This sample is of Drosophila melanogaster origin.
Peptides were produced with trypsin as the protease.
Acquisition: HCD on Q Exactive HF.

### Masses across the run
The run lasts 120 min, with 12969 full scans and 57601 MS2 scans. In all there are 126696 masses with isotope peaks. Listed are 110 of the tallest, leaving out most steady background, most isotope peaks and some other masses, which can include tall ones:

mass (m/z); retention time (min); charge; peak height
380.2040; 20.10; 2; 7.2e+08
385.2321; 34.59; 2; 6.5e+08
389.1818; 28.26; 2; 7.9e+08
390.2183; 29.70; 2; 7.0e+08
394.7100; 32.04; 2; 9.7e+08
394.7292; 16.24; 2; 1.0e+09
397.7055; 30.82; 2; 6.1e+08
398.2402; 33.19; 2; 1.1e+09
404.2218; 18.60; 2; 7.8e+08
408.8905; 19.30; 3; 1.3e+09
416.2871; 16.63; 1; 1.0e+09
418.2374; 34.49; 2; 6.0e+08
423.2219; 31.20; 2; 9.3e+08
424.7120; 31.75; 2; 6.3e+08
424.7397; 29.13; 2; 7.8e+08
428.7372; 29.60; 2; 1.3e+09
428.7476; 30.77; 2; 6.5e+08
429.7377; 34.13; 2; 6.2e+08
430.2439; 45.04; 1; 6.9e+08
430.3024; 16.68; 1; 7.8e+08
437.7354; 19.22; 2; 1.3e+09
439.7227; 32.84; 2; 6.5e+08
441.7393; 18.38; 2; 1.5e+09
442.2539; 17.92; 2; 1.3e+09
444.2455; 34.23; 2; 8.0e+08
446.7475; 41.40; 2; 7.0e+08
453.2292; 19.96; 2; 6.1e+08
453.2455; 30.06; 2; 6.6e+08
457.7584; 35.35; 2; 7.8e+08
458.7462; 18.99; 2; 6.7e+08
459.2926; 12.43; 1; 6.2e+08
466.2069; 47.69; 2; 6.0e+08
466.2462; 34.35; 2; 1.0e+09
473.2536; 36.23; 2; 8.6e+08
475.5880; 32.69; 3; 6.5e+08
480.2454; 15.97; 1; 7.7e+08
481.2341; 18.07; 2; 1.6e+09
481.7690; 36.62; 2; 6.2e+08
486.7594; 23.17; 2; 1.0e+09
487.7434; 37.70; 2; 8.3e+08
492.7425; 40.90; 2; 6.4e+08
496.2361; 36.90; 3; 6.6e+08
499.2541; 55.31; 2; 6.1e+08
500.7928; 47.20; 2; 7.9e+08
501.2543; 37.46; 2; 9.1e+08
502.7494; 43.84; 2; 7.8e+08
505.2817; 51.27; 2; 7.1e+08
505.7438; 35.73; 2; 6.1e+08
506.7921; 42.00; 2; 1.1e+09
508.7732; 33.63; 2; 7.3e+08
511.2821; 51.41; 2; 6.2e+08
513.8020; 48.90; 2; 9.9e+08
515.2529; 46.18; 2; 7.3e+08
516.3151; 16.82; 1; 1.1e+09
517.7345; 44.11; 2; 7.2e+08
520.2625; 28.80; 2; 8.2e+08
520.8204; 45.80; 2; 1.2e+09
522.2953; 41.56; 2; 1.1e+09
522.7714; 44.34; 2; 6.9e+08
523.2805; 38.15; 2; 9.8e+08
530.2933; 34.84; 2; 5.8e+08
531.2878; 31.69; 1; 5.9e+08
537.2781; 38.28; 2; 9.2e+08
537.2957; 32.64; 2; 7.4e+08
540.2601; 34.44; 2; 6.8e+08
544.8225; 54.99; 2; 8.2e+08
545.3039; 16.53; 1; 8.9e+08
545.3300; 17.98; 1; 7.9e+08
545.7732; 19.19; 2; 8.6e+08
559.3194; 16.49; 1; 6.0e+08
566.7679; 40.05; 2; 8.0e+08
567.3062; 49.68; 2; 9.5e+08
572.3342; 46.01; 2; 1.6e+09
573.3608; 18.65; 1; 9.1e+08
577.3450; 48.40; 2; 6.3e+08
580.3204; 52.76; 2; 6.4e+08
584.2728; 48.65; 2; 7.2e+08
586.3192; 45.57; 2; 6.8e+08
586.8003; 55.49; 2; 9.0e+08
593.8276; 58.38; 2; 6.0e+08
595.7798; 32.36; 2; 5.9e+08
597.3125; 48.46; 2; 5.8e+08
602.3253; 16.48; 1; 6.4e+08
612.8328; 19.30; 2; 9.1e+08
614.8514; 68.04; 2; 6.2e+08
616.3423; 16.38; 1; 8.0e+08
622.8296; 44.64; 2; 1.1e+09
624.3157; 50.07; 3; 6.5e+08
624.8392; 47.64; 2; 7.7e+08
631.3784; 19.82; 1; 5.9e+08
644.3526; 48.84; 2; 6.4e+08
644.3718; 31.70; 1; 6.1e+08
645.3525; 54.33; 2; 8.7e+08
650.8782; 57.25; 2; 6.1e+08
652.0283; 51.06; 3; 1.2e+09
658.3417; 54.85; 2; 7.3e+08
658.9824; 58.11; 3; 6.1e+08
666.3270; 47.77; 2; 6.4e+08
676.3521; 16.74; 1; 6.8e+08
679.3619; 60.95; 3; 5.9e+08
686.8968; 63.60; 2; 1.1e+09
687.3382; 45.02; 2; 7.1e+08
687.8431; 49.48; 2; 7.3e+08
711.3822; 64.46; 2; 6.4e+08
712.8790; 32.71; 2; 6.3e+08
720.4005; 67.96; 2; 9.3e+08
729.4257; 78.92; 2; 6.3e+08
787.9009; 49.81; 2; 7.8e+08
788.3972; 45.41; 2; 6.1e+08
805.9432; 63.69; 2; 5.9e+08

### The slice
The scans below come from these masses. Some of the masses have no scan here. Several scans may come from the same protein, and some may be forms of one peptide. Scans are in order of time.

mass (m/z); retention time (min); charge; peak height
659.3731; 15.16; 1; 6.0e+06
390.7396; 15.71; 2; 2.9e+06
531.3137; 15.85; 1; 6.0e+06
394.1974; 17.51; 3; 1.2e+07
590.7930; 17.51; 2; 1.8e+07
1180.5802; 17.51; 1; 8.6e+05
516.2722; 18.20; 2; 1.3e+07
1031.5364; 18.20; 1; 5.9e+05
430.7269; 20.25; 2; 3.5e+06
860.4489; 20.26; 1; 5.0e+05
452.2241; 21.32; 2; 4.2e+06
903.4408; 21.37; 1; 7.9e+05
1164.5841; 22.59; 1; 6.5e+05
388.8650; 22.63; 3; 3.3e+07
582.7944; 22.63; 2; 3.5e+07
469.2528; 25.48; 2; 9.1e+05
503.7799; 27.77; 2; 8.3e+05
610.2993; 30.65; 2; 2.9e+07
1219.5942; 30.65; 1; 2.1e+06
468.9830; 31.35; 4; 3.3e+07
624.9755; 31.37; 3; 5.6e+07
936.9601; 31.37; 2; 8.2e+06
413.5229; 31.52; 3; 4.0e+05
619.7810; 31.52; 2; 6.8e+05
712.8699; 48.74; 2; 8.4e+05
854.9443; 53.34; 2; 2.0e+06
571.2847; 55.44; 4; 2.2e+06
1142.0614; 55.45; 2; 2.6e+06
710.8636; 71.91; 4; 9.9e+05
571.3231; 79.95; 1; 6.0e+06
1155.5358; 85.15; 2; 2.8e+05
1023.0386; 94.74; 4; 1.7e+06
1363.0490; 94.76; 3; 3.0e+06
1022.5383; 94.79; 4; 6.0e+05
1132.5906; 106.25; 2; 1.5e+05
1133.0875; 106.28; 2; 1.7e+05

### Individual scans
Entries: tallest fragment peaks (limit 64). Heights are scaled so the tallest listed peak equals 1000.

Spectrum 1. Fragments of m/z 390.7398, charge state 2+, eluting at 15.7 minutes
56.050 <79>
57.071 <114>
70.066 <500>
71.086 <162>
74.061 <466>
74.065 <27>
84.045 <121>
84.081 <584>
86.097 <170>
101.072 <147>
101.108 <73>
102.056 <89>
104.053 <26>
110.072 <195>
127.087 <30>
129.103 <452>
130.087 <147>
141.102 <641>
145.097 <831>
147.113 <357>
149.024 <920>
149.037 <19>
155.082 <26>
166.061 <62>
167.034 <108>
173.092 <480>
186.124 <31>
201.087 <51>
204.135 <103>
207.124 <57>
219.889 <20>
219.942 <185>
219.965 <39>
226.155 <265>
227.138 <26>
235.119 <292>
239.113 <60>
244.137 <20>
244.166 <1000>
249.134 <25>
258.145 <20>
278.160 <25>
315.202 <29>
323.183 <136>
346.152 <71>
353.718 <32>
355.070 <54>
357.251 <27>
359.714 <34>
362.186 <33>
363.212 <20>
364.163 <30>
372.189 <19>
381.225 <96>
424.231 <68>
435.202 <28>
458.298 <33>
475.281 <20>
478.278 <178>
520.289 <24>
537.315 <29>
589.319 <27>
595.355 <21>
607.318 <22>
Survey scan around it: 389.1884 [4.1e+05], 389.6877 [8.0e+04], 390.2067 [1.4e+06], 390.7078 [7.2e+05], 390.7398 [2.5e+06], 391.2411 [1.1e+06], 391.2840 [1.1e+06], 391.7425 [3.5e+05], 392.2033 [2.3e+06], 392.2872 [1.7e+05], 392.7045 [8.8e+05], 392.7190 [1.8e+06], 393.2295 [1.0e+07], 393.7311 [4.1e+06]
Identified fragments: {"y1 +K": 147.113, "y2 +P": 244.166, "y3 +L": 357.251, "y4 +T": 458.298, "y5 +H": 595.355, "b2 +GK": 186.124, "b3 +H": 323.183, "b4 +T": 424.231, "b5 +L": 537.315, "y1-H2O": 129.103, "y1-NH3": 130.087, "y2-H2O": 226.155, "y2-NH3": 227.138, "y6-NH3++": 353.718, "b5-NH3": 520.289, "P immonium": 70.066, "T immonium": 74.061, "K-NH3 immonium": 84.081, "L/I immonium": 86.097, "K immonium": 101.108, "H immonium": 110.072}
Match: GKHTLPK
Match confidence: confident, 99%

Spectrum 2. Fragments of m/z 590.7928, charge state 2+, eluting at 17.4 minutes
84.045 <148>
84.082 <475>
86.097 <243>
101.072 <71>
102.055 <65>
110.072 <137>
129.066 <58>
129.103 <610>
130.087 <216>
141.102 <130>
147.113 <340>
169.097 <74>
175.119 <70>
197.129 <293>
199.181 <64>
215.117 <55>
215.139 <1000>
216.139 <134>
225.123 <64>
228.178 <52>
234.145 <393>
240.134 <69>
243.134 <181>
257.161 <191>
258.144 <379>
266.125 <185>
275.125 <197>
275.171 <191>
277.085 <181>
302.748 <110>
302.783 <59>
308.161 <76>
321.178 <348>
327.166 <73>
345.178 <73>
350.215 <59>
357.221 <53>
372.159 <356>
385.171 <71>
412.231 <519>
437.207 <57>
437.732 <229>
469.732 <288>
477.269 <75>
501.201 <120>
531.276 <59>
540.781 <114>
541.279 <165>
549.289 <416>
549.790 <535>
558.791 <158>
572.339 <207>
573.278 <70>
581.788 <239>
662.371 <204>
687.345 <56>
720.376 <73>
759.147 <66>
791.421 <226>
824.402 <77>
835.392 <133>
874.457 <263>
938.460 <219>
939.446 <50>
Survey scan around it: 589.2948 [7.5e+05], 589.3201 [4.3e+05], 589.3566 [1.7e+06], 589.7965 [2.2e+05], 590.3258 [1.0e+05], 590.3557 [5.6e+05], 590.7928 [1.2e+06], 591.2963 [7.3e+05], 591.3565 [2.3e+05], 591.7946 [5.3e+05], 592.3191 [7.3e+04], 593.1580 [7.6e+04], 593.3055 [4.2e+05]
Identified fragments: {"y1 +K": 147.113, "y2 +Q": 275.171, "y3 +H": 412.231, "y4 +H": 549.289, "y5 +L": 662.371, "y6 +E": 791.421, "y7 +M[Oxidation]": 938.460, "y7++": 469.732, "b2 +EI": 243.134, "y1-H2O": 129.103, "y1-NH3": 130.087, "y2-H2O": 257.161, "y2-NH3": 258.144, "y4-H2O": 531.276, "y7-CH4SO": 874.457, "y7-CH4SO++": 437.732, "b2-H2O": 225.123, "b3-H2O": 372.159, "b4-H2O": 501.201, "a1": 102.055, "a2": 215.139, "prec-CH4SO++": 558.791, "prec-H2O++": 581.788, "internal-HQ": 266.125, "internal-HH": 275.125, "internal-M[Oxidation]E": 277.085, "E-H2O immonium": 84.045, "K-NH3 immonium": 84.082, "L/I immonium": 86.097, "Q immonium": 101.072, "H immonium": 110.072}
Match: EIM[Oxidation]ELHHQK
Match confidence: confident, 99%

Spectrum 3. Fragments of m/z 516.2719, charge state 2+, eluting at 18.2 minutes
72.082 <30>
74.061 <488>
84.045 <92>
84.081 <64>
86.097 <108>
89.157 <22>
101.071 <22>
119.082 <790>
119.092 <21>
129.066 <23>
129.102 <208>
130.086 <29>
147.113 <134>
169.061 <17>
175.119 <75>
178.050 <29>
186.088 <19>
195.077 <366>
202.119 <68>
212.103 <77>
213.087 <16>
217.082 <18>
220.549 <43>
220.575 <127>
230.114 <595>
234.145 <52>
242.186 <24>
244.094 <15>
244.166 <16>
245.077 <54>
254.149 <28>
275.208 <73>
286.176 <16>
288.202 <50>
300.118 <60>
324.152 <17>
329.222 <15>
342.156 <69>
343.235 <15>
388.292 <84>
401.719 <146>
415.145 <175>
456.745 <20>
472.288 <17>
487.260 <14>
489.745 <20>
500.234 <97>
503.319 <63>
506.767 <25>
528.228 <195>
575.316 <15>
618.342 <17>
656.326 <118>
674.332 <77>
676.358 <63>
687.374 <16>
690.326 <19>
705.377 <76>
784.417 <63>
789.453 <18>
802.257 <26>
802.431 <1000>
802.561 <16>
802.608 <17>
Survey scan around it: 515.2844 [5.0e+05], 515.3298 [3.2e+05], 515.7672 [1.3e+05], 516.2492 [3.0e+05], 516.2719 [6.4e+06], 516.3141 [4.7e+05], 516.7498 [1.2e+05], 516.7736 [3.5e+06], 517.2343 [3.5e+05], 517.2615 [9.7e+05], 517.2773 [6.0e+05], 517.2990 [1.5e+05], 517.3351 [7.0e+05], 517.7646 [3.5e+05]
Identified fragments: {"y1 +K": 147.113, "y2 +K": 275.208, "y3 +L": 388.292, "y4 +D": 503.319, "y5 +D": 618.342, "y6 +S": 705.377, "y7 +P": 802.431, "y7++": 401.719, "b2 +TQ": 230.114, "y1-H2O": 129.102, "y1-NH3": 130.086, "y6-H2O": 687.374, "y7-H2O": 784.417, "y8-H2O++": 456.745, "b2-H2O": 212.103, "b2-NH3": 213.087, "a1": 74.061, "a2": 202.119, "internal-LK": 242.186, "internal-PSD": 300.118, "internal-PSDD": 415.145, "internal-PSDDL": 528.228, "internal-PSDDLK": 656.326, "Q-NH3 immonium": 84.045, "K-NH3 immonium": 84.081, "L/I immonium": 86.097, "Q immonium": 101.071}
Match: TQPSDDLKK
Match confidence: confident, 99%

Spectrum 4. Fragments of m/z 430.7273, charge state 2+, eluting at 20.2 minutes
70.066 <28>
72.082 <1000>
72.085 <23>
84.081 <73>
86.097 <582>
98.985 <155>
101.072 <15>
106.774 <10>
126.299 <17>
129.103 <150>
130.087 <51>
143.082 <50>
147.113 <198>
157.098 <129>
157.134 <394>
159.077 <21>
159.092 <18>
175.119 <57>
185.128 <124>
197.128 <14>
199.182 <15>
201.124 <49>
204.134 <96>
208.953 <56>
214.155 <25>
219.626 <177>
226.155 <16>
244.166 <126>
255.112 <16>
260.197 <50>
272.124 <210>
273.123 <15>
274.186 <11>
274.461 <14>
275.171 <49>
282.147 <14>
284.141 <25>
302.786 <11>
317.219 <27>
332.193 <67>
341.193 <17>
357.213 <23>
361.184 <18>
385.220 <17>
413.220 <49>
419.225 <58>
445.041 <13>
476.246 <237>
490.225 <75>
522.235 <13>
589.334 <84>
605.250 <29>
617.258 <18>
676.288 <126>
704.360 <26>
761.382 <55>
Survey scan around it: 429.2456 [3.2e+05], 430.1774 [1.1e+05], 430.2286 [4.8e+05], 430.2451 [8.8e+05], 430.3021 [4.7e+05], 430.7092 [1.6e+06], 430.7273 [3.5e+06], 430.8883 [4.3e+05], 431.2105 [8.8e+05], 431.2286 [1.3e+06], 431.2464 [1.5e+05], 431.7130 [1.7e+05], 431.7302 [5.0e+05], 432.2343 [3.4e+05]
Identified fragments: {"y1 +K": 147.113, "y2 +G": 204.134, "y3 +A": 275.171, "y4 +G": 332.193, "y5 +S": 419.225, "y6 +G": 476.246, "y7 +L": 589.334, "y8 +D": 704.360, "y9 +G": 761.382, "b2 +VG": 157.098, "b3 +D": 272.124, "y1-NH3": 130.087, "a2": 129.103, "V immonium": 72.082, "K-NH3 immonium": 84.081, "L/I immonium": 86.097}
Match: VGDLGSGAGK
Match confidence: confident, 99%

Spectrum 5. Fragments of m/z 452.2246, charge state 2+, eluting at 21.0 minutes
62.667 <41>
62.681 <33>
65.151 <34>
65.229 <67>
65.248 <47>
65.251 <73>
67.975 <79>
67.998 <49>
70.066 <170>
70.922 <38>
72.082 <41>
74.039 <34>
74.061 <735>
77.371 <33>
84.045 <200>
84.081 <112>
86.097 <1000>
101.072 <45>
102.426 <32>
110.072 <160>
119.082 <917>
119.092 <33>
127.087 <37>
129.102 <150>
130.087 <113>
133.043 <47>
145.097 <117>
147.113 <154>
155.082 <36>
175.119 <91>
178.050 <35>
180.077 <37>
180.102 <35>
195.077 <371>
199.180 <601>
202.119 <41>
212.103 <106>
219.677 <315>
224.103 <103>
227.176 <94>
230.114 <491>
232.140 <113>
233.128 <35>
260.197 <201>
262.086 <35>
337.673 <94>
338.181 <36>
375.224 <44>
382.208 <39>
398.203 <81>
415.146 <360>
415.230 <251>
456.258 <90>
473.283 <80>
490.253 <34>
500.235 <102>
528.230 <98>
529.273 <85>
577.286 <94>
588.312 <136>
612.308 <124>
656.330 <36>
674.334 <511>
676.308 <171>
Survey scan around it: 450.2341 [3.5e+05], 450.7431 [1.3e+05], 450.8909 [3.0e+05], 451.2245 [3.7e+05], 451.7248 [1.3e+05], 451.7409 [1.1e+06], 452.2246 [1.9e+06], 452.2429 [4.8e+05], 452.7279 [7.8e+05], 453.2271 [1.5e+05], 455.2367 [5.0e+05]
Against scan 3, this peptide measures about 128.09 Da lighter. Shared peaks include that scan's b2 and y1. Shifted by that mass: that scan's y3 to 260.197 (y2 here), y4 to 375.224 (y3 here), y5 to 490.253 (y4 here), y6 to 577.286 (y5 here), y7 to 674.334 (y6 here).
Identified fragments: {"y1 +K": 147.113, "y2 +L": 260.197, "y3 +D": 375.224, "y4 +D": 490.253, "y5 +S": 577.286, "y6 +P": 674.334, "y6++": 337.673, "b2 +TQ": 230.114, "y1-H2O": 129.102, "y1-NH3": 130.087, "y6-H2O": 656.330, "b2-H2O": 212.103, "a1": 74.061, "a2": 202.119, "internal-PSDD": 415.146, "internal-PSDDL": 528.230, "P immonium": 70.066, "Q-NH3 immonium": 84.045, "K-NH3 immonium": 84.081, "L/I immonium": 86.097, "Q immonium": 101.072}
Match: TQPSDDLK
Match confidence: confident, 99%

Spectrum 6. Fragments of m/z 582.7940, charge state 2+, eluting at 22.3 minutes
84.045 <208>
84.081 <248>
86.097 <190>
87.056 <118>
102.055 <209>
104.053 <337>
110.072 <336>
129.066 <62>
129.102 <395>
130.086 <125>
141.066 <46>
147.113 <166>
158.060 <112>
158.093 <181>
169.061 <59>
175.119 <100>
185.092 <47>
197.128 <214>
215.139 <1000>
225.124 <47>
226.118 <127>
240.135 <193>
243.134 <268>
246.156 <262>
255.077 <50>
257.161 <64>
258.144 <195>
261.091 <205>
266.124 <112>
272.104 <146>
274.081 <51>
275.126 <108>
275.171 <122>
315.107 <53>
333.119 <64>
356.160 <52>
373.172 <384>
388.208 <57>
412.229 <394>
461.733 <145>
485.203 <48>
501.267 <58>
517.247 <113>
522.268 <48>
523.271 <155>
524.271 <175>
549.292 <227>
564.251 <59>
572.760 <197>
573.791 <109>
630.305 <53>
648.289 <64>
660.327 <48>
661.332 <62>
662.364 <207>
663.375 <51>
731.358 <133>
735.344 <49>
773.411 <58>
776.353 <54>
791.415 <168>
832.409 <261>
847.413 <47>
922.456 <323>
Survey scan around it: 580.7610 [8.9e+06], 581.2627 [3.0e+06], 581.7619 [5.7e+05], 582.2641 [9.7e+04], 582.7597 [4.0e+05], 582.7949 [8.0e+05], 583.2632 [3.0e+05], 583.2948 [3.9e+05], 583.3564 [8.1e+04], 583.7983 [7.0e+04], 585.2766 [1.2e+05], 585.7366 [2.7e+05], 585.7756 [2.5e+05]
Relative to scan 2, the neutral mass is about 16.00 Da lighter. Shared peaks include scan 2's b2, y1, y2, y3, y4 and y6. Moved by the same mass, divided by the ion's charge: scan 2's y7 to 922.456, y7++ to 461.733.
Identified fragments: {"y1 +K": 147.113, "y2 +Q": 275.171, "y3 +H": 412.229, "y4 +H": 549.292, "y6 +EL": 791.415, "y7 +M": 922.456, "y7++": 461.733, "b2 +EI": 243.134, "y1-H2O": 129.102, "y1-NH3": 130.086, "y2-H2O": 257.161, "y2-NH3": 258.144, "y6-H2O": 773.411, "b2-H2O": 225.124, "b3-H2O": 356.160, "b4-H2O": 485.203, "b6-H2O": 735.344, "a1": 102.055, "a2": 215.139, "prec-H2O++": 573.791, "internal-ME": 261.091, "internal-HQ": 266.124, "internal-HH": 275.126, "internal-LHH": 388.208, "E-H2O immonium": 84.045, "K-NH3 immonium": 84.081, "L/I immonium": 86.097, "M immonium": 104.053, "H immonium": 110.072}
Match: EIMELHHQK
Match confidence: confident, 99%

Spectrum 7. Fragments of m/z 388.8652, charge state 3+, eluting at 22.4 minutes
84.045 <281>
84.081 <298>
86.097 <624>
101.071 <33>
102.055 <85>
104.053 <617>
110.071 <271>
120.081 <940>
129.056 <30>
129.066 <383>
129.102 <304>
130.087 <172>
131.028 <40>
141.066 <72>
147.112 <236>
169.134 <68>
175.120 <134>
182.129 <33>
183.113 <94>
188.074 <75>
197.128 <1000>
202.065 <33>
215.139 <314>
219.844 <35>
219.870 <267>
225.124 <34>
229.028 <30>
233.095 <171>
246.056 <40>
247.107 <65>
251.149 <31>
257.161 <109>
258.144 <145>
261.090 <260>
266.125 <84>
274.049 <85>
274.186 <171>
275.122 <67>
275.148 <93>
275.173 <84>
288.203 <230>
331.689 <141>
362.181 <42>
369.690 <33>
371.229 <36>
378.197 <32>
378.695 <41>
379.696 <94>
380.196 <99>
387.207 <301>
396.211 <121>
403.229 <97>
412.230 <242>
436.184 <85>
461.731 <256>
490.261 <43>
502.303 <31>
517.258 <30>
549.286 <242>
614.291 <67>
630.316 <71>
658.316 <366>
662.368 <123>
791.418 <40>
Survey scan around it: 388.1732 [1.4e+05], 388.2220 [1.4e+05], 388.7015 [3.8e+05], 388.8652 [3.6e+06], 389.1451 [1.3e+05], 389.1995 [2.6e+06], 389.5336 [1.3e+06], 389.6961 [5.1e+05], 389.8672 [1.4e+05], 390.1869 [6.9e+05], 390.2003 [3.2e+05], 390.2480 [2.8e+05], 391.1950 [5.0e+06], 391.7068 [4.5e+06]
The same neutral mass as scan 6, at another charge and at about the same time. The peaks in common include scan 6's y1, y2, y3, y4, y6 and y7++.
Identified fragments: {"y1 +K": 147.112, "y2 +Q": 275.173, "y3 +H": 412.230, "y4 +H": 549.286, "y4++": 275.148, "y5 +L": 662.368, "y5++": 331.689, "y6 +E": 791.418, "y6++": 396.211, "y7++ +M": 461.731, "y1-H2O": 129.102, "y1-NH3": 130.087, "y2-H2O": 257.161, "y2-NH3": 258.144, "y6-H2O++": 387.207, "b2-H2O": 225.124, "a1": 102.055, "a2": 215.139, "E-H2O immonium": 84.045, "K-NH3 immonium": 84.081, "L/I immonium": 86.097, "Q immonium": 101.071, "M immonium": 104.053, "H immonium": 110.071}
Match: EIMELHHQK
Match confidence: confident, 99%

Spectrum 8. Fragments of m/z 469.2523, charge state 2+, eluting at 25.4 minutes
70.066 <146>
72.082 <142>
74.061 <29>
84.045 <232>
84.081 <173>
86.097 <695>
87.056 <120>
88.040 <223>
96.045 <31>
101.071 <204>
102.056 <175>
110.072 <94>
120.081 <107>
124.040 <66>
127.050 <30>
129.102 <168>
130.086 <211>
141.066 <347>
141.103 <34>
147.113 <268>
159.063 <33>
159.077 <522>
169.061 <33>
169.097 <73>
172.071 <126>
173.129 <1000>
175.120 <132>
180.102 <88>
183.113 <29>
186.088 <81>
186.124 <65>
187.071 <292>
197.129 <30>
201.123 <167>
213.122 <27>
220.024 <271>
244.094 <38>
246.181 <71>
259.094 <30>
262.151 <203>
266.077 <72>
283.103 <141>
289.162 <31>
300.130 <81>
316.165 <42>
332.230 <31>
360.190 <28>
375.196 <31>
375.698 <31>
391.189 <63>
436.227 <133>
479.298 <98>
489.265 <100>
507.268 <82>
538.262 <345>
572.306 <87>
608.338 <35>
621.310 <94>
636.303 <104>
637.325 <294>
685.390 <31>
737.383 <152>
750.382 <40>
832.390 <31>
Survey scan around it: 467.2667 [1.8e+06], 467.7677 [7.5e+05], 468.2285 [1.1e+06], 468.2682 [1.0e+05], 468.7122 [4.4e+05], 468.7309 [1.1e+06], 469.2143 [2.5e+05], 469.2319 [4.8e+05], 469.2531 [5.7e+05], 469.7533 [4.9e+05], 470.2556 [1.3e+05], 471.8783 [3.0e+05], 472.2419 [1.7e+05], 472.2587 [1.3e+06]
Identified fragments: {"y1 +K": 147.113, "y2 +K[Carbamidomethyl]": 332.230, "y3 +F": 479.298, "y4 +E": 608.338, "y5 +E": 737.383, "b2 +SL": 201.123, "y1-H2O": 129.102, "y1-NH3": 130.086, "y5-H2O++": 360.190, "b2-H2O": 183.113, "a2": 173.129, "E-H2O immonium": 84.045, "K-NH3 immonium": 84.081, "L/I immonium": 86.097, "E immonium": 102.056, "F immonium": 120.081}
Match: SLEEFK[Carbamidomethyl]K
Match confidence: leaning, 75%
Close rivals: anything else [doubtful, 25%]

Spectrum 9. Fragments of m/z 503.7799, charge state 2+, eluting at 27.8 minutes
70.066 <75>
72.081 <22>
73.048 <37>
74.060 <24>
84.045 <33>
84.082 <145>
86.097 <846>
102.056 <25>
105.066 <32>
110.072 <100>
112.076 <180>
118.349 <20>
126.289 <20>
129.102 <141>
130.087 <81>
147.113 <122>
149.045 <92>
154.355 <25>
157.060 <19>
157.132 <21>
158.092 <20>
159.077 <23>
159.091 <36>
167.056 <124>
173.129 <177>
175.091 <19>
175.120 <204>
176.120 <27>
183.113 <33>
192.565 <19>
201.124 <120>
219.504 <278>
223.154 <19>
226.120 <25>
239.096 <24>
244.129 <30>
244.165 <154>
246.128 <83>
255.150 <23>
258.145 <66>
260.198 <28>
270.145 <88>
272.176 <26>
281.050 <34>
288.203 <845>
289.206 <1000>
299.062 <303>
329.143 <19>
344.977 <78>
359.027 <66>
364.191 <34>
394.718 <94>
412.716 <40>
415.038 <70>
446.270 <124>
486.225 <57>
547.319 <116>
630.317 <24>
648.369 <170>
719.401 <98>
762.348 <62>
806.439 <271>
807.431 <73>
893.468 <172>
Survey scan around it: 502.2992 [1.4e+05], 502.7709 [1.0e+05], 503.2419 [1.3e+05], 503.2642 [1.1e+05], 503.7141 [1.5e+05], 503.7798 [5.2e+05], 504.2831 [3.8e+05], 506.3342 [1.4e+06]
Identified fragments: {"y1 +K": 147.113, "y6": 547.319, "y7 +T": 648.369, "y8 +A": 719.401, "y9 +S": 806.439, "y10 +S": 893.468, "b2 +LS": 201.124, "y1-H2O": 129.102, "y1-NH3": 130.087, "y9-H2O++": 394.718, "b2-H2O": 183.113, "b3-H2O": 270.145, "a2": 173.129, "T immonium": 74.060, "K-NH3 immonium": 84.082, "L/I immonium": 86.097}
Match: LSSATGGSKAK
Match confidence: fairly confident, 95%

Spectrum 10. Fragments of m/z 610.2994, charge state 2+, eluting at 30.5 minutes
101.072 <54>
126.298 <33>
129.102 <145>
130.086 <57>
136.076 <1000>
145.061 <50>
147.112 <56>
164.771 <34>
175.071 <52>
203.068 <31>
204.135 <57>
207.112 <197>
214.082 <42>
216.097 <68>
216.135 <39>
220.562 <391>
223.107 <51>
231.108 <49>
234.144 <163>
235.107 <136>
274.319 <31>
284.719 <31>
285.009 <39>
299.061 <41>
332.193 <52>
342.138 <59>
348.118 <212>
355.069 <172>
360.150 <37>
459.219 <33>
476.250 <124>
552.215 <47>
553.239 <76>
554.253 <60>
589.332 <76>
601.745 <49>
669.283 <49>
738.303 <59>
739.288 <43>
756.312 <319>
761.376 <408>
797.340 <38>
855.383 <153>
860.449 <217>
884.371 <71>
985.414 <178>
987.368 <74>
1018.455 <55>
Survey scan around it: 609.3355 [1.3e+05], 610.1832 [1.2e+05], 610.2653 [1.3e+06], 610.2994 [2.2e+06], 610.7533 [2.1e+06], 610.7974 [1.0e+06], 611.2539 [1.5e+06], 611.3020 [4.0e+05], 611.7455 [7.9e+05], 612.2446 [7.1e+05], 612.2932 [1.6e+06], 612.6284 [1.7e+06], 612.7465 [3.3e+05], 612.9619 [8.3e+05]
Against scan 4, the neutral mass is about 359.14 Da heavier. The peaks in common include that scan's y1, y2, y4, y6, y7 and y9.
Identified fragments: {"y1 +K": 147.112, "y2 +G": 204.135, "y4 +GA": 332.193, "y6 +GS": 476.250, "y7 +L": 589.332, "y9 +GD": 761.376, "y10 +V": 860.449, "b2 +SG": 145.061, "b4 +SQ": 360.150, "b5 +V": 459.219, "y1-H2O": 129.102, "y1-NH3": 130.086, "b3-H2O": 214.082, "b4-H2O": 342.138, "internal-SGA": 216.097, "Q immonium": 101.072}
Match: SGSQVGDLGSGAGK
Match confidence: confident, 99%

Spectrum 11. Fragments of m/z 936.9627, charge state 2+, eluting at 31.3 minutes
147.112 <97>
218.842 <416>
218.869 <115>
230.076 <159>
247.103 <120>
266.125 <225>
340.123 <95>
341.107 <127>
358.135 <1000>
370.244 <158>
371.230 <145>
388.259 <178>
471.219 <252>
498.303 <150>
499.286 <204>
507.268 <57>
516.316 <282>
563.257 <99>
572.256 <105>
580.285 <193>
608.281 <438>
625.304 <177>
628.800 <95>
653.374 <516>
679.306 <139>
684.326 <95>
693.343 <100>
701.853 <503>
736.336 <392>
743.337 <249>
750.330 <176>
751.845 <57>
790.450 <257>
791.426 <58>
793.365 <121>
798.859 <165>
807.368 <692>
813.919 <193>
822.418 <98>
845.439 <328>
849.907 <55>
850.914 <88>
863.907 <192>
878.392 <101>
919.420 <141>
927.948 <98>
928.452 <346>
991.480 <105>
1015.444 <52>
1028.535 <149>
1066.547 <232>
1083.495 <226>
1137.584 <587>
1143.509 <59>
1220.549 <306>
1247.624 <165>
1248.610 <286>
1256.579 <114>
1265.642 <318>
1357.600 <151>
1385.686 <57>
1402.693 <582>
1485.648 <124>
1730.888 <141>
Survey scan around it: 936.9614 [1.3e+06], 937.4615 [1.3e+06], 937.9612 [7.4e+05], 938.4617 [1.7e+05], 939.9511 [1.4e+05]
Identified fragments: {"y1 +K": 147.112, "y3 +QI": 388.259, "y4 +Q": 516.316, "y5 +H": 653.374, "y8 +EFH": 1066.547, "y9 +A": 1137.584, "y10 +Q": 1265.642, "y11 +H": 1402.693, "y11++": 701.853, "y13++ +QI": 822.418, "b2 +ND": 230.076, "b3 +Q": 358.135, "b4 +I": 471.219, "b5 +H": 608.281, "b6 +Q": 736.336, "b7 +A": 807.368, "b9 +EF": 1083.495, "b10 +H": 1220.549, "b11 +H": 1357.600, "b11++": 679.306, "b12 +Q": 1485.648, "b12++": 743.337, "b14++ +QI": 863.907, "y3-H2O": 370.244, "y3-NH3": 371.230, "y4-H2O": 498.303, "y4-NH3": 499.286, "y10-H2O": 1247.624, "y10-NH3": 1248.610, "y11-NH3": 1385.686, "y11-NH3++": 693.343, "y13-NH3++": 813.919, "b3-H2O": 340.123, "b3-NH3": 341.107, "b13-NH3++": 798.859, "a5": 580.285, "prec-H2O++": 927.948, "prec-NH3++": 928.452, "internal-HQ": 266.125, "internal-QIHQ": 507.268}
Match: NDQIHQAEFHHQQIK
Match confidence: confident, 99%

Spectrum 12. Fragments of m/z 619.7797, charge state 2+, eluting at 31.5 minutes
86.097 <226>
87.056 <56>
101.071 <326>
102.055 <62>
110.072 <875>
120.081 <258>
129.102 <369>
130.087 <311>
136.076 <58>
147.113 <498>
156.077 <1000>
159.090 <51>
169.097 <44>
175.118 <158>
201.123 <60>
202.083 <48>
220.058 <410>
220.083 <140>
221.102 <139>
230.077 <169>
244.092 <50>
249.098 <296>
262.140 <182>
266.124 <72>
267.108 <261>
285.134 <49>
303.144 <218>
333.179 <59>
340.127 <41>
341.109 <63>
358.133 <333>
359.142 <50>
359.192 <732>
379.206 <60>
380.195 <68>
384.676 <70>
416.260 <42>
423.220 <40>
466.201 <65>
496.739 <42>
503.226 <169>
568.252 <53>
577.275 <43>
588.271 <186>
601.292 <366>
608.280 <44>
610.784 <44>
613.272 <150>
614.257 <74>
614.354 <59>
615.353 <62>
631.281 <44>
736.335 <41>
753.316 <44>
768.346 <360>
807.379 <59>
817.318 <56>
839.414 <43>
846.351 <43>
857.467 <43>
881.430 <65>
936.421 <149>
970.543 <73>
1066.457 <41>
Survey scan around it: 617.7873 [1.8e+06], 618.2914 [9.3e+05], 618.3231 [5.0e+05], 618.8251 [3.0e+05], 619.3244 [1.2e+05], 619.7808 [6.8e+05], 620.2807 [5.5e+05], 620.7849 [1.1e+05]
Compared with scan 11, the neutral mass is about 634.37 Da lighter. Recurring here: scan 11's b2, b3, b5, b6 and b7. Moved by the same mass, divided by the ion's charge: scan 11's y9 to 503.226 (y4 here), y10 to 631.281 (y5 here), y11++ to 384.676 (y6++ here).
Identified fragments: {"y1 +H": 156.077, "y2 +F": 303.144, "y4 +AE": 503.226, "y5 +Q": 631.281, "y6 +H": 768.346, "y6++": 384.676, "y7 +I": 881.430, "b2 +ND": 230.077, "b3 +Q": 358.133, "b5 +IH": 608.280, "b6 +Q": 736.335, "b7 +A": 807.379, "b8 +E": 936.421, "y2-H2O": 285.134, "y5-H2O": 613.272, "y5-NH3": 614.257, "y8-NH3++": 496.739, "b3-H2O": 340.127, "b3-NH3": 341.109, "b9-NH3": 1066.457, "a1": 87.056, "a2": 202.083, "prec-H2O++": 610.784, "internal-DQ": 244.092, "internal-HQ": 266.124, "L/I immonium": 86.097, "Q immonium": 101.071, "E immonium": 102.055, "H immonium": 110.072, "F immonium": 120.081}
Match: NDQIHQAEFH
Match confidence: confident, 99%

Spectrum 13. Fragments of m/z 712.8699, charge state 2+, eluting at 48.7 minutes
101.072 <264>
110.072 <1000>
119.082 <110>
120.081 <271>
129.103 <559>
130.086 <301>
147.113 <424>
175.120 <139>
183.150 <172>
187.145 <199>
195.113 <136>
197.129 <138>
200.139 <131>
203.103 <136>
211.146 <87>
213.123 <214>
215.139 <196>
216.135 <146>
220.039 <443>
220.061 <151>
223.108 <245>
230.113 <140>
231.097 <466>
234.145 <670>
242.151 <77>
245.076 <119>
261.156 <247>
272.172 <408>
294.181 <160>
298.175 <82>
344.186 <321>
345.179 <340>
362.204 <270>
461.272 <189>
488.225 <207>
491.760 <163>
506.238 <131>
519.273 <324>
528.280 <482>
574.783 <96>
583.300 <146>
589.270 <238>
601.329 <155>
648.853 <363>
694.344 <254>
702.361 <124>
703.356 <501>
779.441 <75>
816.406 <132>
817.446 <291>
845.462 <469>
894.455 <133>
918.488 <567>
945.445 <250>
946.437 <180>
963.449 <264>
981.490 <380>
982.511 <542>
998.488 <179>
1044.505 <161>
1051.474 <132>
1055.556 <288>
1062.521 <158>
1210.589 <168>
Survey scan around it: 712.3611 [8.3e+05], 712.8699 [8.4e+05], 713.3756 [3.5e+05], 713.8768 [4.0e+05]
Identified fragments: {"y1 +K": 147.113, "y2 +F": 294.181, "y8": 894.455, "y9 +S": 981.490, "y11 +TQ": 1210.589, "b2 +IT": 215.139, "y1-H2O": 129.103, "y1-NH3": 130.086, "b2-H2O": 197.129, "b3-H2O": 298.175, "a2": 187.145, "Q immonium": 101.072, "F immonium": 120.081}
Match: ITTQSDSELGVFK
Match confidence: confident, 99%

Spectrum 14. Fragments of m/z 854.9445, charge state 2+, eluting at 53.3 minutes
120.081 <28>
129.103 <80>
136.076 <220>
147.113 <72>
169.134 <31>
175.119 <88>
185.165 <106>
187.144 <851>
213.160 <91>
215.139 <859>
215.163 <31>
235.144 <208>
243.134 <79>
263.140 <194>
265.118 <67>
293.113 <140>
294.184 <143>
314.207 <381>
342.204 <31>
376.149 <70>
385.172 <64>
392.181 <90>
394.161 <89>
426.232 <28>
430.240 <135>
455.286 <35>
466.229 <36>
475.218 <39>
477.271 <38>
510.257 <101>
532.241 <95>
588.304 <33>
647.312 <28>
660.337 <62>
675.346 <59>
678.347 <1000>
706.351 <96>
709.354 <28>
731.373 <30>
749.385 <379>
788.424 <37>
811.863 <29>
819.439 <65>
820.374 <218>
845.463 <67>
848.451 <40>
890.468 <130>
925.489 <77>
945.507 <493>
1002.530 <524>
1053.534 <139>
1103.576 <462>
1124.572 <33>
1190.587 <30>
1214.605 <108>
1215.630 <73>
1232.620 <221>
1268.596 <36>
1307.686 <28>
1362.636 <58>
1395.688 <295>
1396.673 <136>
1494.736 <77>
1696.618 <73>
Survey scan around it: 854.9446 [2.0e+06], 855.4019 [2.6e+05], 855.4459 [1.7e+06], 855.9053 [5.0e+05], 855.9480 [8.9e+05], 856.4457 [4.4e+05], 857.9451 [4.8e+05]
Identified fragments: {"y1 +K": 147.113, "y2 +F": 294.184, "y4 +SE": 510.257, "y6 +PA": 678.347, "y7 +A": 749.385, "y8 +V": 848.451, "y9 +P": 945.507, "y10 +G": 1002.530, "y11 +T": 1103.576, "y12 +E": 1232.620, "y13 +Y": 1395.688, "y14 +V": 1494.736, "b2 +TI": 215.139, "b3 +V": 314.207, "b4 +Y": 477.271, "y1-H2O": 129.103, "y6-H2O": 660.337, "y7-H2O": 731.373, "y12-H2O": 1214.605, "b5-H2O": 588.304, "a2": 187.144, "internal-IV-CO": 185.165, "internal-IV": 213.160, "internal-VY-CO": 235.144, "internal-VY": 263.140, "internal-YE-CO": 265.118, "internal-YE": 293.113, "internal-YET-H2O": 376.149, "internal-ETGP": 385.172, "internal-VYE": 392.181, "internal-YET": 394.161, "internal-PASEF": 532.241, "F immonium": 120.081, "Y immonium": 136.076}
Match: TIVYETGPVAPASEFK
Match confidence: confident, 99%

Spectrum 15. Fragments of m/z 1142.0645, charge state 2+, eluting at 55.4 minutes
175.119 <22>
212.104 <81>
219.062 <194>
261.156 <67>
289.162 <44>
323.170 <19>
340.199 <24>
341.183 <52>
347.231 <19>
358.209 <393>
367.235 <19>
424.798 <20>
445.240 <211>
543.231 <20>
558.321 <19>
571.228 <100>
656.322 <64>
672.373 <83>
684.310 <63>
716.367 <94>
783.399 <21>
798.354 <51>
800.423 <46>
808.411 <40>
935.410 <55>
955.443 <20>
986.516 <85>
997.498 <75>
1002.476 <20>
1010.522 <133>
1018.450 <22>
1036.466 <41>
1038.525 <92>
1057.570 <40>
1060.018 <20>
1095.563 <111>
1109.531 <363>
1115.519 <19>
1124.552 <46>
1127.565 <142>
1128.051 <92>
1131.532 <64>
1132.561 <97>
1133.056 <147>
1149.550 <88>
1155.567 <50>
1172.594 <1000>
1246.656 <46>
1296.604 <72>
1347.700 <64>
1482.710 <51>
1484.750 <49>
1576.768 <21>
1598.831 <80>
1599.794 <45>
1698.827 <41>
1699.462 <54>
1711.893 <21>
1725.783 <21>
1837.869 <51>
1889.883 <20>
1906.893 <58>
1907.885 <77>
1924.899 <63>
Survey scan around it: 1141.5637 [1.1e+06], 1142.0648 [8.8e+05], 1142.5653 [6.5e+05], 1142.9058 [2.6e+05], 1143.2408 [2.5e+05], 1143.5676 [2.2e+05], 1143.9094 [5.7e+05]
Identified fragments: {"y2 +NK": 261.156, "y3 +P": 358.209, "y4 +S": 445.240, "y5 +L": 558.321, "y6 +N": 672.373, "y7 +Q": 800.423, "y8 +W": 986.516, "y10 +IF": 1246.656, "y11 +T": 1347.700, "y12 +H": 1484.750, "y13 +N": 1598.831, "y14 +I": 1711.893, "y18++": 1010.522, "b6": 571.228, "b7 +I": 684.310, "b8 +N": 798.354, "b9 +H": 935.410, "b10 +T": 1036.466, "b11 +I": 1149.550, "b12 +F": 1296.604, "b13 +W": 1482.710, "b16 +QNL": 1837.869, "b17 +S": 1924.899, "y3-H2O": 340.199, "y3-NH3": 341.183, "y7-NH3": 783.399, "b10-H2O": 1018.450, "b11-H2O": 1131.532, "b17-H2O": 1906.893, "b17-NH3": 1907.885, "b18-H2O++": 1002.476, "a6": 543.231, "prec-H2O++": 1132.561, "prec-NH3++": 1133.056, "internal-PN": 212.104}
Match: FN[Deamidated]GGGHINHTIFWQNLSPNK selected as M+1
Match confidence: fairly confident, 90%

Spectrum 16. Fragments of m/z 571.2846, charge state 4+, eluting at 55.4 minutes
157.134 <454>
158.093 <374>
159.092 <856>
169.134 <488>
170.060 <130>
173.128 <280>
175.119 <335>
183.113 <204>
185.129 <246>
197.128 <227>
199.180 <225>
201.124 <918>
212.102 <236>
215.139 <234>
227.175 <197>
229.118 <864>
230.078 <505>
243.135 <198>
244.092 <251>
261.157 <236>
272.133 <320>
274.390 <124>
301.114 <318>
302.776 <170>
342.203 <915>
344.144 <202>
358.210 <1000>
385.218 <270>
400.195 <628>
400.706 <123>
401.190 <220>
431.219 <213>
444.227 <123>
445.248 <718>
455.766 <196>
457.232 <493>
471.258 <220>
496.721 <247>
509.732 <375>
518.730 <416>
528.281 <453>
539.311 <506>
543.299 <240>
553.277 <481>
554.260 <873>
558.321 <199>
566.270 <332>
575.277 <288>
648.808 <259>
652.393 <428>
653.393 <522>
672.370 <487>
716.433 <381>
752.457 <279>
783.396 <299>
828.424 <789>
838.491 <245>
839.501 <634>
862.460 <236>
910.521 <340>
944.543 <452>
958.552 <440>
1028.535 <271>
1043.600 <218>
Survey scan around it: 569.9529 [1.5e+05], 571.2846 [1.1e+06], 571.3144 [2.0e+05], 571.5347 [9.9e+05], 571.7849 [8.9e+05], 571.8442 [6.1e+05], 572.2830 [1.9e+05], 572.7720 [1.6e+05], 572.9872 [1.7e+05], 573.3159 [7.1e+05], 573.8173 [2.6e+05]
Identified fragments: {"y2 +NK": 261.157, "y3 +P": 358.210, "y4 +S": 445.248, "y5 +L": 558.321, "y6 +N": 672.370, "b10++": 518.730, "b11++ +I": 575.277, "b12++ +F": 648.808, "y7-NH3": 783.396, "b10-H2O++": 509.732, "b11-H2O++": 566.270, "internal-N[Deamidated]GG": 230.078, "W immonium": 159.092}
Match: FN[Deamidated]GGGHINHTIFWQNLSPNK
Match confidence: leaning, 80%
Close rivals: FNGGGHIN[Deamidated]HTIFWQNLSPNK [doubtful, 5%]; anything else [doubtful, 15%]
Positional isomers that this scan does not fully resolve.

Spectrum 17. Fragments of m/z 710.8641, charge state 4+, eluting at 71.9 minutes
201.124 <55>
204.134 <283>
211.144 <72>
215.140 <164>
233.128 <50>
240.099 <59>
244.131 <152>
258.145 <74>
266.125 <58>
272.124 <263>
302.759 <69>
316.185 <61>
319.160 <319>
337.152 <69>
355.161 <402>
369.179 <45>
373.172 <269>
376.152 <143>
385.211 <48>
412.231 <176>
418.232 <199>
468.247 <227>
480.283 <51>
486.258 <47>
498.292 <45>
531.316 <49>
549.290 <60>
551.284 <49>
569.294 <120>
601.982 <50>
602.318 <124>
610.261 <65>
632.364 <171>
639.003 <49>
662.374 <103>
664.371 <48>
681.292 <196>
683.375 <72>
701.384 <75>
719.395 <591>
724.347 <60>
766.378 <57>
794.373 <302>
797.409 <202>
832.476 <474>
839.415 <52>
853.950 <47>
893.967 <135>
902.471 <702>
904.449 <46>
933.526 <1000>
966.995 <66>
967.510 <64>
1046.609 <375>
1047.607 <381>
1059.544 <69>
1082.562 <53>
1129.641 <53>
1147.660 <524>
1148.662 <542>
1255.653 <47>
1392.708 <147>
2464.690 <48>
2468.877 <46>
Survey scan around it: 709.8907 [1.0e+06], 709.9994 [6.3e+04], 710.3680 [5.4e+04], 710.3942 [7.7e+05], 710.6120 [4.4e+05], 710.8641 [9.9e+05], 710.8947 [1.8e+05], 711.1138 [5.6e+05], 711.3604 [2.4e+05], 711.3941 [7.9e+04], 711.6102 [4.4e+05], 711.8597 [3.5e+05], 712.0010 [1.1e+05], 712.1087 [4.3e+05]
Identified fragments: {"y3 +HQK": 412.231, "y4 +H": 549.290, "y5 +L": 662.374, "y12++": 797.409, "y13++ +I": 853.950, "y14++ +P": 902.471, "y14+++": 601.982, "y15++ +E": 966.995, "b2 +LP": 211.144, "b7": 794.373, "y2-NH3": 258.145, "y7-H2O": 904.449, "y14-NH3++": 893.967, "a7": 766.378, "y14+++ isotope": 602.318}
Match: LPYDYAALEPIIC[Carbamidomethyl]REIMELHHQK selected as M+1
Match confidence: fairly confident, 90%

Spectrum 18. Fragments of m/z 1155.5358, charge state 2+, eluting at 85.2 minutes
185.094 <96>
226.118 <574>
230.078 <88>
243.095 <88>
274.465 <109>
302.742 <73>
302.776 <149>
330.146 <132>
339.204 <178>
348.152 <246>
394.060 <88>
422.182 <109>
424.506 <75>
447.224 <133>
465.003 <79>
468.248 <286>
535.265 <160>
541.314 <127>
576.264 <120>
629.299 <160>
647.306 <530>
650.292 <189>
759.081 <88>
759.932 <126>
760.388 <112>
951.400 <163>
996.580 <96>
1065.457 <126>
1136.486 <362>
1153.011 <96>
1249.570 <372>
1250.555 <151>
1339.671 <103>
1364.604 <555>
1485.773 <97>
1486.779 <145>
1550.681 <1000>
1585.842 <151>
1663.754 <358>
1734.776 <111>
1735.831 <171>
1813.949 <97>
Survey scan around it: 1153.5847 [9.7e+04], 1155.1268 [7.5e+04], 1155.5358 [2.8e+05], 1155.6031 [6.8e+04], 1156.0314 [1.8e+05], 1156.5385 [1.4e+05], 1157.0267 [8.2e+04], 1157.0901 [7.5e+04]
Identified fragments: {"y3 +SC[Carbamidomethyl]R": 422.182, "y4 +I": 535.265, "y5 +D": 650.292, "y7 +WD": 951.400, "y8 +N": 1065.457, "y9 +A": 1136.486, "y10 +I": 1249.570, "y11 +D": 1364.604, "y12 +W": 1550.681, "y13 +I": 1663.754, "y14 +A": 1734.776, "b2 +PS": 185.094, "b3 +Y": 348.152, "b4 +V": 447.224, "b5 +E": 576.264, "b6 +A": 647.306, "b7 +I": 760.388, "b3-H2O": 330.146, "b6-H2O": 629.299}
Match: PSYVEAIWDIANWDDISC[Carbamidomethyl]R
Match confidence: confident, 99%

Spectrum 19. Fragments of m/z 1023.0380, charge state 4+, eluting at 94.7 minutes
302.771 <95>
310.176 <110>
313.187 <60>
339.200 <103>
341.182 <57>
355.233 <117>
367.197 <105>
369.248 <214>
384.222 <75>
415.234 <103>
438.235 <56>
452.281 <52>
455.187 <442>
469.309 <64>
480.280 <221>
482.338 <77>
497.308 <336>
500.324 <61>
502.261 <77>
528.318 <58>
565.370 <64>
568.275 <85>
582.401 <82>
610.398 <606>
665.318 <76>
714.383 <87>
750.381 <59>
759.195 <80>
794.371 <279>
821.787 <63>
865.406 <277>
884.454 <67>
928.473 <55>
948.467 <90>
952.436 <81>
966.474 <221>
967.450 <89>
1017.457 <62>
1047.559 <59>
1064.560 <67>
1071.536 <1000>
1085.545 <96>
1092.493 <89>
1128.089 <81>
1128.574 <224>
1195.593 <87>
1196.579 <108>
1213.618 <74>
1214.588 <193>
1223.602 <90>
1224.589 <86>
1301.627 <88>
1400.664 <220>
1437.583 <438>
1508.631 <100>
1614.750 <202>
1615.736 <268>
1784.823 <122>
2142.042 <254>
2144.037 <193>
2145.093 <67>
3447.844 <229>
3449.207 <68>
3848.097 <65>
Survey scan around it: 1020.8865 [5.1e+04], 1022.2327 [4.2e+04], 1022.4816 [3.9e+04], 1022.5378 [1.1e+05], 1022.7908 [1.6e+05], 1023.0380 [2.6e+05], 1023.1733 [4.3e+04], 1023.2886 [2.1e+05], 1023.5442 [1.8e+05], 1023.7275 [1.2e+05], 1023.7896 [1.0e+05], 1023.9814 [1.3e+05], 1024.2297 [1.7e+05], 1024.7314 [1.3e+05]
Identified fragments: {"y2 +YK": 310.176, "y3 +Q": 438.235, "y5 +YL": 714.383, "y7 +AY": 948.467, "y8 +H": 1085.545, "y9 +E": 1214.588, "y10 +W": 1400.664, "y11++ +V": 750.381, "y12 +D": 1614.750, "y15++ +FGI": 966.474, "y17 +PL": 2142.042, "y17++": 1071.536, "y18++ +I": 1128.089, "b3 +LQL": 355.233, "b5 +AA": 497.308, "b6 +L": 610.398, "b10": 1064.560, "y9-H2O": 1196.579, "b5-NH3": 480.280, "b10-NH3": 1047.559, "a6": 582.401, "internal-QLA": 313.187, "internal-LAAL": 369.248, "internal-QLAA": 384.222, "internal-PLFG": 415.234, "internal-PNQD": 455.187, "internal-PLFGI": 528.318, "internal-YYLQ": 568.275}
Match: LQLAALPNQDPLEASTGLIPLFGIDVWEHAYYLQYK selected as M+2
Match confidence: fairly confident, 85%
Close rivals: anything else [doubtful, 15%]

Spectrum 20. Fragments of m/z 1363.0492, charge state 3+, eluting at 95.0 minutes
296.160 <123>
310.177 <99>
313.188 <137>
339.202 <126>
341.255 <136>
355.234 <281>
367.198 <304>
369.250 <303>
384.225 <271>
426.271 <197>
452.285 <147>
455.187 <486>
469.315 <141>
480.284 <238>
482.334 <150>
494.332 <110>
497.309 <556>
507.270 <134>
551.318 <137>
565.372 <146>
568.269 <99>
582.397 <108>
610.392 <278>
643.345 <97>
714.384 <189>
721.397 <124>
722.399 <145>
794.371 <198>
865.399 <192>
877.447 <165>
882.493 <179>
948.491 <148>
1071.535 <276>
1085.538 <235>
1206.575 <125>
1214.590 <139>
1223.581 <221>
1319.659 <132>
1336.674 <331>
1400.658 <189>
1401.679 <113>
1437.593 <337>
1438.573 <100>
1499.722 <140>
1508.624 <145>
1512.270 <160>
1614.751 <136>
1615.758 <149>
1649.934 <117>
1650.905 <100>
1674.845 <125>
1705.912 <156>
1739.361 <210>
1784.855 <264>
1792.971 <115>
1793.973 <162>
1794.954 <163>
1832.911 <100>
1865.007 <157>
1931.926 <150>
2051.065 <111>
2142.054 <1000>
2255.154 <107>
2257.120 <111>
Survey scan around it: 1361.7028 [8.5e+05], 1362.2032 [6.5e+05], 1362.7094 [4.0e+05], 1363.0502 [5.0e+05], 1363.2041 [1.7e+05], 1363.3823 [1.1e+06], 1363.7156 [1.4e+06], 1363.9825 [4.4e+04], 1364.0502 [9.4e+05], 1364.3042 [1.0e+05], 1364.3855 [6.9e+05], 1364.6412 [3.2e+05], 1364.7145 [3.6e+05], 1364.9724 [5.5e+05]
Identified fragments: {"y2 +YK": 310.177, "y4 +LQ": 551.318, "y5 +Y": 714.384, "y6 +Y": 877.447, "y7 +A": 948.491, "y8 +H": 1085.538, "y9 +E": 1214.590, "y10 +W": 1400.658, "y11 +V": 1499.722, "y12 +D": 1614.751, "y14 +GI": 1784.855, "y15 +F": 1931.926, "y17 +PL": 2142.054, "y17++": 1071.535, "y18 +I": 2255.154, "y26++": 1512.270, "y30++": 1739.361, "b3 +LQL": 355.234, "b4 +A": 426.271, "b5 +A": 497.309, "b6 +L": 610.392, "b5-NH3": 480.284, "a5": 469.315, "a6": 582.397, "internal-QLA": 313.188, "internal-LAAL": 369.250, "internal-QLAA": 384.225, "internal-PNQD": 455.187, "internal-PLFGID": 643.345, "y12 isotope": 1615.758}
Match: LQLAALPNQDPLEASTGLIPLFGIDVWEHAYYLQYK
Match confidence: confident, 99%

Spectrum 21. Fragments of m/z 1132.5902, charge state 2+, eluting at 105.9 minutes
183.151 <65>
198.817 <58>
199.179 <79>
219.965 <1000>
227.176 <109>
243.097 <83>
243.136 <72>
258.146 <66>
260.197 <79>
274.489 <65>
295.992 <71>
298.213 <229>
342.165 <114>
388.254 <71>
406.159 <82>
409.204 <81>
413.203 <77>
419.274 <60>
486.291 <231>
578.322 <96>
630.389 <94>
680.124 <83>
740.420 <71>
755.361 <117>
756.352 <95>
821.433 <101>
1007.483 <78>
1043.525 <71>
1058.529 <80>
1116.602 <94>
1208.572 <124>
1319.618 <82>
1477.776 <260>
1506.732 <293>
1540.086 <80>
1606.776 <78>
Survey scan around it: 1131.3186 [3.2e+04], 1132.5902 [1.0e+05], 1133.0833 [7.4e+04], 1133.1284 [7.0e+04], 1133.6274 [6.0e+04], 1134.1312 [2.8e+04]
Identified fragments: {"y5": 578.322, "y7 +GW": 821.433, "y8 +W": 1007.483, "y11 +GSG": 1208.572, "y14 +AVQ": 1506.732, "b2 +EL": 243.136, "y12-NH3": 1319.618, "b7-H2O": 740.420}
Match: ELTTLTVAVQGSGWGWLGFNK
Match confidence: fairly confident, 90%

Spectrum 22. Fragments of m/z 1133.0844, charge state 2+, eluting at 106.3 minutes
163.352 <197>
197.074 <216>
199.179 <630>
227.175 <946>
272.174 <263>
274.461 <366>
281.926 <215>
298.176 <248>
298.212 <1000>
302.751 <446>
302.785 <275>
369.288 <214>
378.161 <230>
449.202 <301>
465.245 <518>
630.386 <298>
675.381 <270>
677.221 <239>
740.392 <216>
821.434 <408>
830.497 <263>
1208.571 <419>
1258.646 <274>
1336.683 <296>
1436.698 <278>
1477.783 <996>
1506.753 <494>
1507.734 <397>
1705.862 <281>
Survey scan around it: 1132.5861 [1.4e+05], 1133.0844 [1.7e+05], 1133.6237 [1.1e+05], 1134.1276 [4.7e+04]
Against scan 21, the neutral mass is about 0.99 Da heavier. Shared peaks include that scan's y7 and y11. Moved by the same mass: that scan's y14 to 1507.734.
Identified fragments: {"y4": 465.245, "y7 +GWL": 821.434, "y11": 1208.571, "y13 +VQ[Deamidated]": 1436.698, "y14 +A": 1507.734, "b13": 1258.646}
Match: ELTTLTVAVQ[Deamidated]GSGWGWLGFNK
Match confidence: fairly confident, 85%
Close rivals: anything else [doubtful, 15%]

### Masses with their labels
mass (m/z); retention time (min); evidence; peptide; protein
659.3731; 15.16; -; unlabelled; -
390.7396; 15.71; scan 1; GKHTLPK; Sod2
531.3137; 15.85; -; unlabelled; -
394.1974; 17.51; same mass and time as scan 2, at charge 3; EIM[Oxidation]ELHHQK; Sod2
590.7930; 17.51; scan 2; EIM[Oxidation]ELHHQK; Sod2
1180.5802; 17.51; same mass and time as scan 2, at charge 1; EIM[Oxidation]ELHHQK; Sod2
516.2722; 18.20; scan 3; TQPSDDLKK; Sod2
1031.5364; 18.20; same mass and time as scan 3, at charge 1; TQPSDDLKK; Sod2
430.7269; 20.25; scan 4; VGDLGSGAGK; ATP synthase F1 subunit epsilon (Q0E8X8)
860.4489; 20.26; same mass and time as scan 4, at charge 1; VGDLGSGAGK; ATP synthase F1 subunit epsilon (Q0E8X8)
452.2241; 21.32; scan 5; TQPSDDLK; Sod2
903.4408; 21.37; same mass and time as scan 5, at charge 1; TQPSDDLK; Sod2
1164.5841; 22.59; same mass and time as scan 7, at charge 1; EIMELHHQK; Sod2
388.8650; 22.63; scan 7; EIMELHHQK; Sod2
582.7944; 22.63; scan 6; EIMELHHQK; Sod2
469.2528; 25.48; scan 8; SLEEFK[Carbamidomethyl]K (uncertain); Sod2, if the peptide is right
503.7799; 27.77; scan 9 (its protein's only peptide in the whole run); LSSATGGSKAK; Wdr37 (rests on one peptide)
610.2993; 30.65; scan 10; SGSQVGDLGSGAGK; ATP synthase F1 subunit epsilon (Q0E8X8)
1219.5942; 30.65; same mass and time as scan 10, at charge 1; SGSQVGDLGSGAGK; ATP synthase F1 subunit epsilon (Q0E8X8)
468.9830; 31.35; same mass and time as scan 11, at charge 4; NDQIHQAEFHHQQIK; ATP synthase F1 subunit epsilon (Q0E8X8)
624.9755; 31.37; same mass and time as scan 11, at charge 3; NDQIHQAEFHHQQIK; ATP synthase F1 subunit epsilon (Q0E8X8)
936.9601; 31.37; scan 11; NDQIHQAEFHHQQIK; ATP synthase F1 subunit epsilon (Q0E8X8)
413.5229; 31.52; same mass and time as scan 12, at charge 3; NDQIHQAEFH; ATP synthase F1 subunit epsilon (Q0E8X8)
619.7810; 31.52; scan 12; NDQIHQAEFH; ATP synthase F1 subunit epsilon (Q0E8X8)
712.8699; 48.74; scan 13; ITTQSDSELGVFK; sls (or a close relative)
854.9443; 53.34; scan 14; TIVYETGPVAPASEFK; sls (or a close relative)
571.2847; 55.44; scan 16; FN[Deamidated]GGGHINHTIFWQNLSPNK (site uncertain); Sod2
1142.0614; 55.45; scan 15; FN[Deamidated]GGGHINHTIFWQNLSPNK selected as M+1; Sod2
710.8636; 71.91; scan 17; LPYDYAALEPIIC[Carbamidomethyl]REIMELHHQK selected as M+1; Sod2
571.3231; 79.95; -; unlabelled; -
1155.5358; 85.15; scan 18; PSYVEAIWDIANWDDISC[Carbamidomethyl]R; Sod2
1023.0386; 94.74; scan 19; LQLAALPNQDPLEASTGLIPLFGIDVWEHAYYLQYK selected as M+2; Sod2
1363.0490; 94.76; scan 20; LQLAALPNQDPLEASTGLIPLFGIDVWEHAYYLQYK; Sod2
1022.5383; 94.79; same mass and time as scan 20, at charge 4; LQLAALPNQDPLEASTGLIPLFGIDVWEHAYYLQYK; Sod2
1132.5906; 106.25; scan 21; ELTTLTVAVQGSGWGWLGFNK; Sod2
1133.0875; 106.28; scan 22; ELTTLTVAVQ[Deamidated]GSGWGWLGFNK; Sod2

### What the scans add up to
- Scans 1, 2, 3, 5, 6, 7, 15, 16, 17, 18, 19, 20, 21 and 22: 9 peptides of Superoxide dismutase [Mn], mitochondrial (Sod2, Q00637). These scans cover residues 17-46, 83-111, 126-146, 151-186 and 190-208 of its 217 residues. Scan 8 may belong here too.
- Scans 4, 10, 11 and 12: 4 peptides of ATP synthase F1 subunit epsilon (BcDNA:RE33866, Q0E8X8). These scans cover residues 22-35 and 75-89 of its 107 residues.
- Scans 13 and 14: 2 peptides of Isoform B of Titin (sls, Q9I7U4-3). These scans cover residues 692-704 and 1178-1193 of its 17970 residues. Each could also come from a close relative.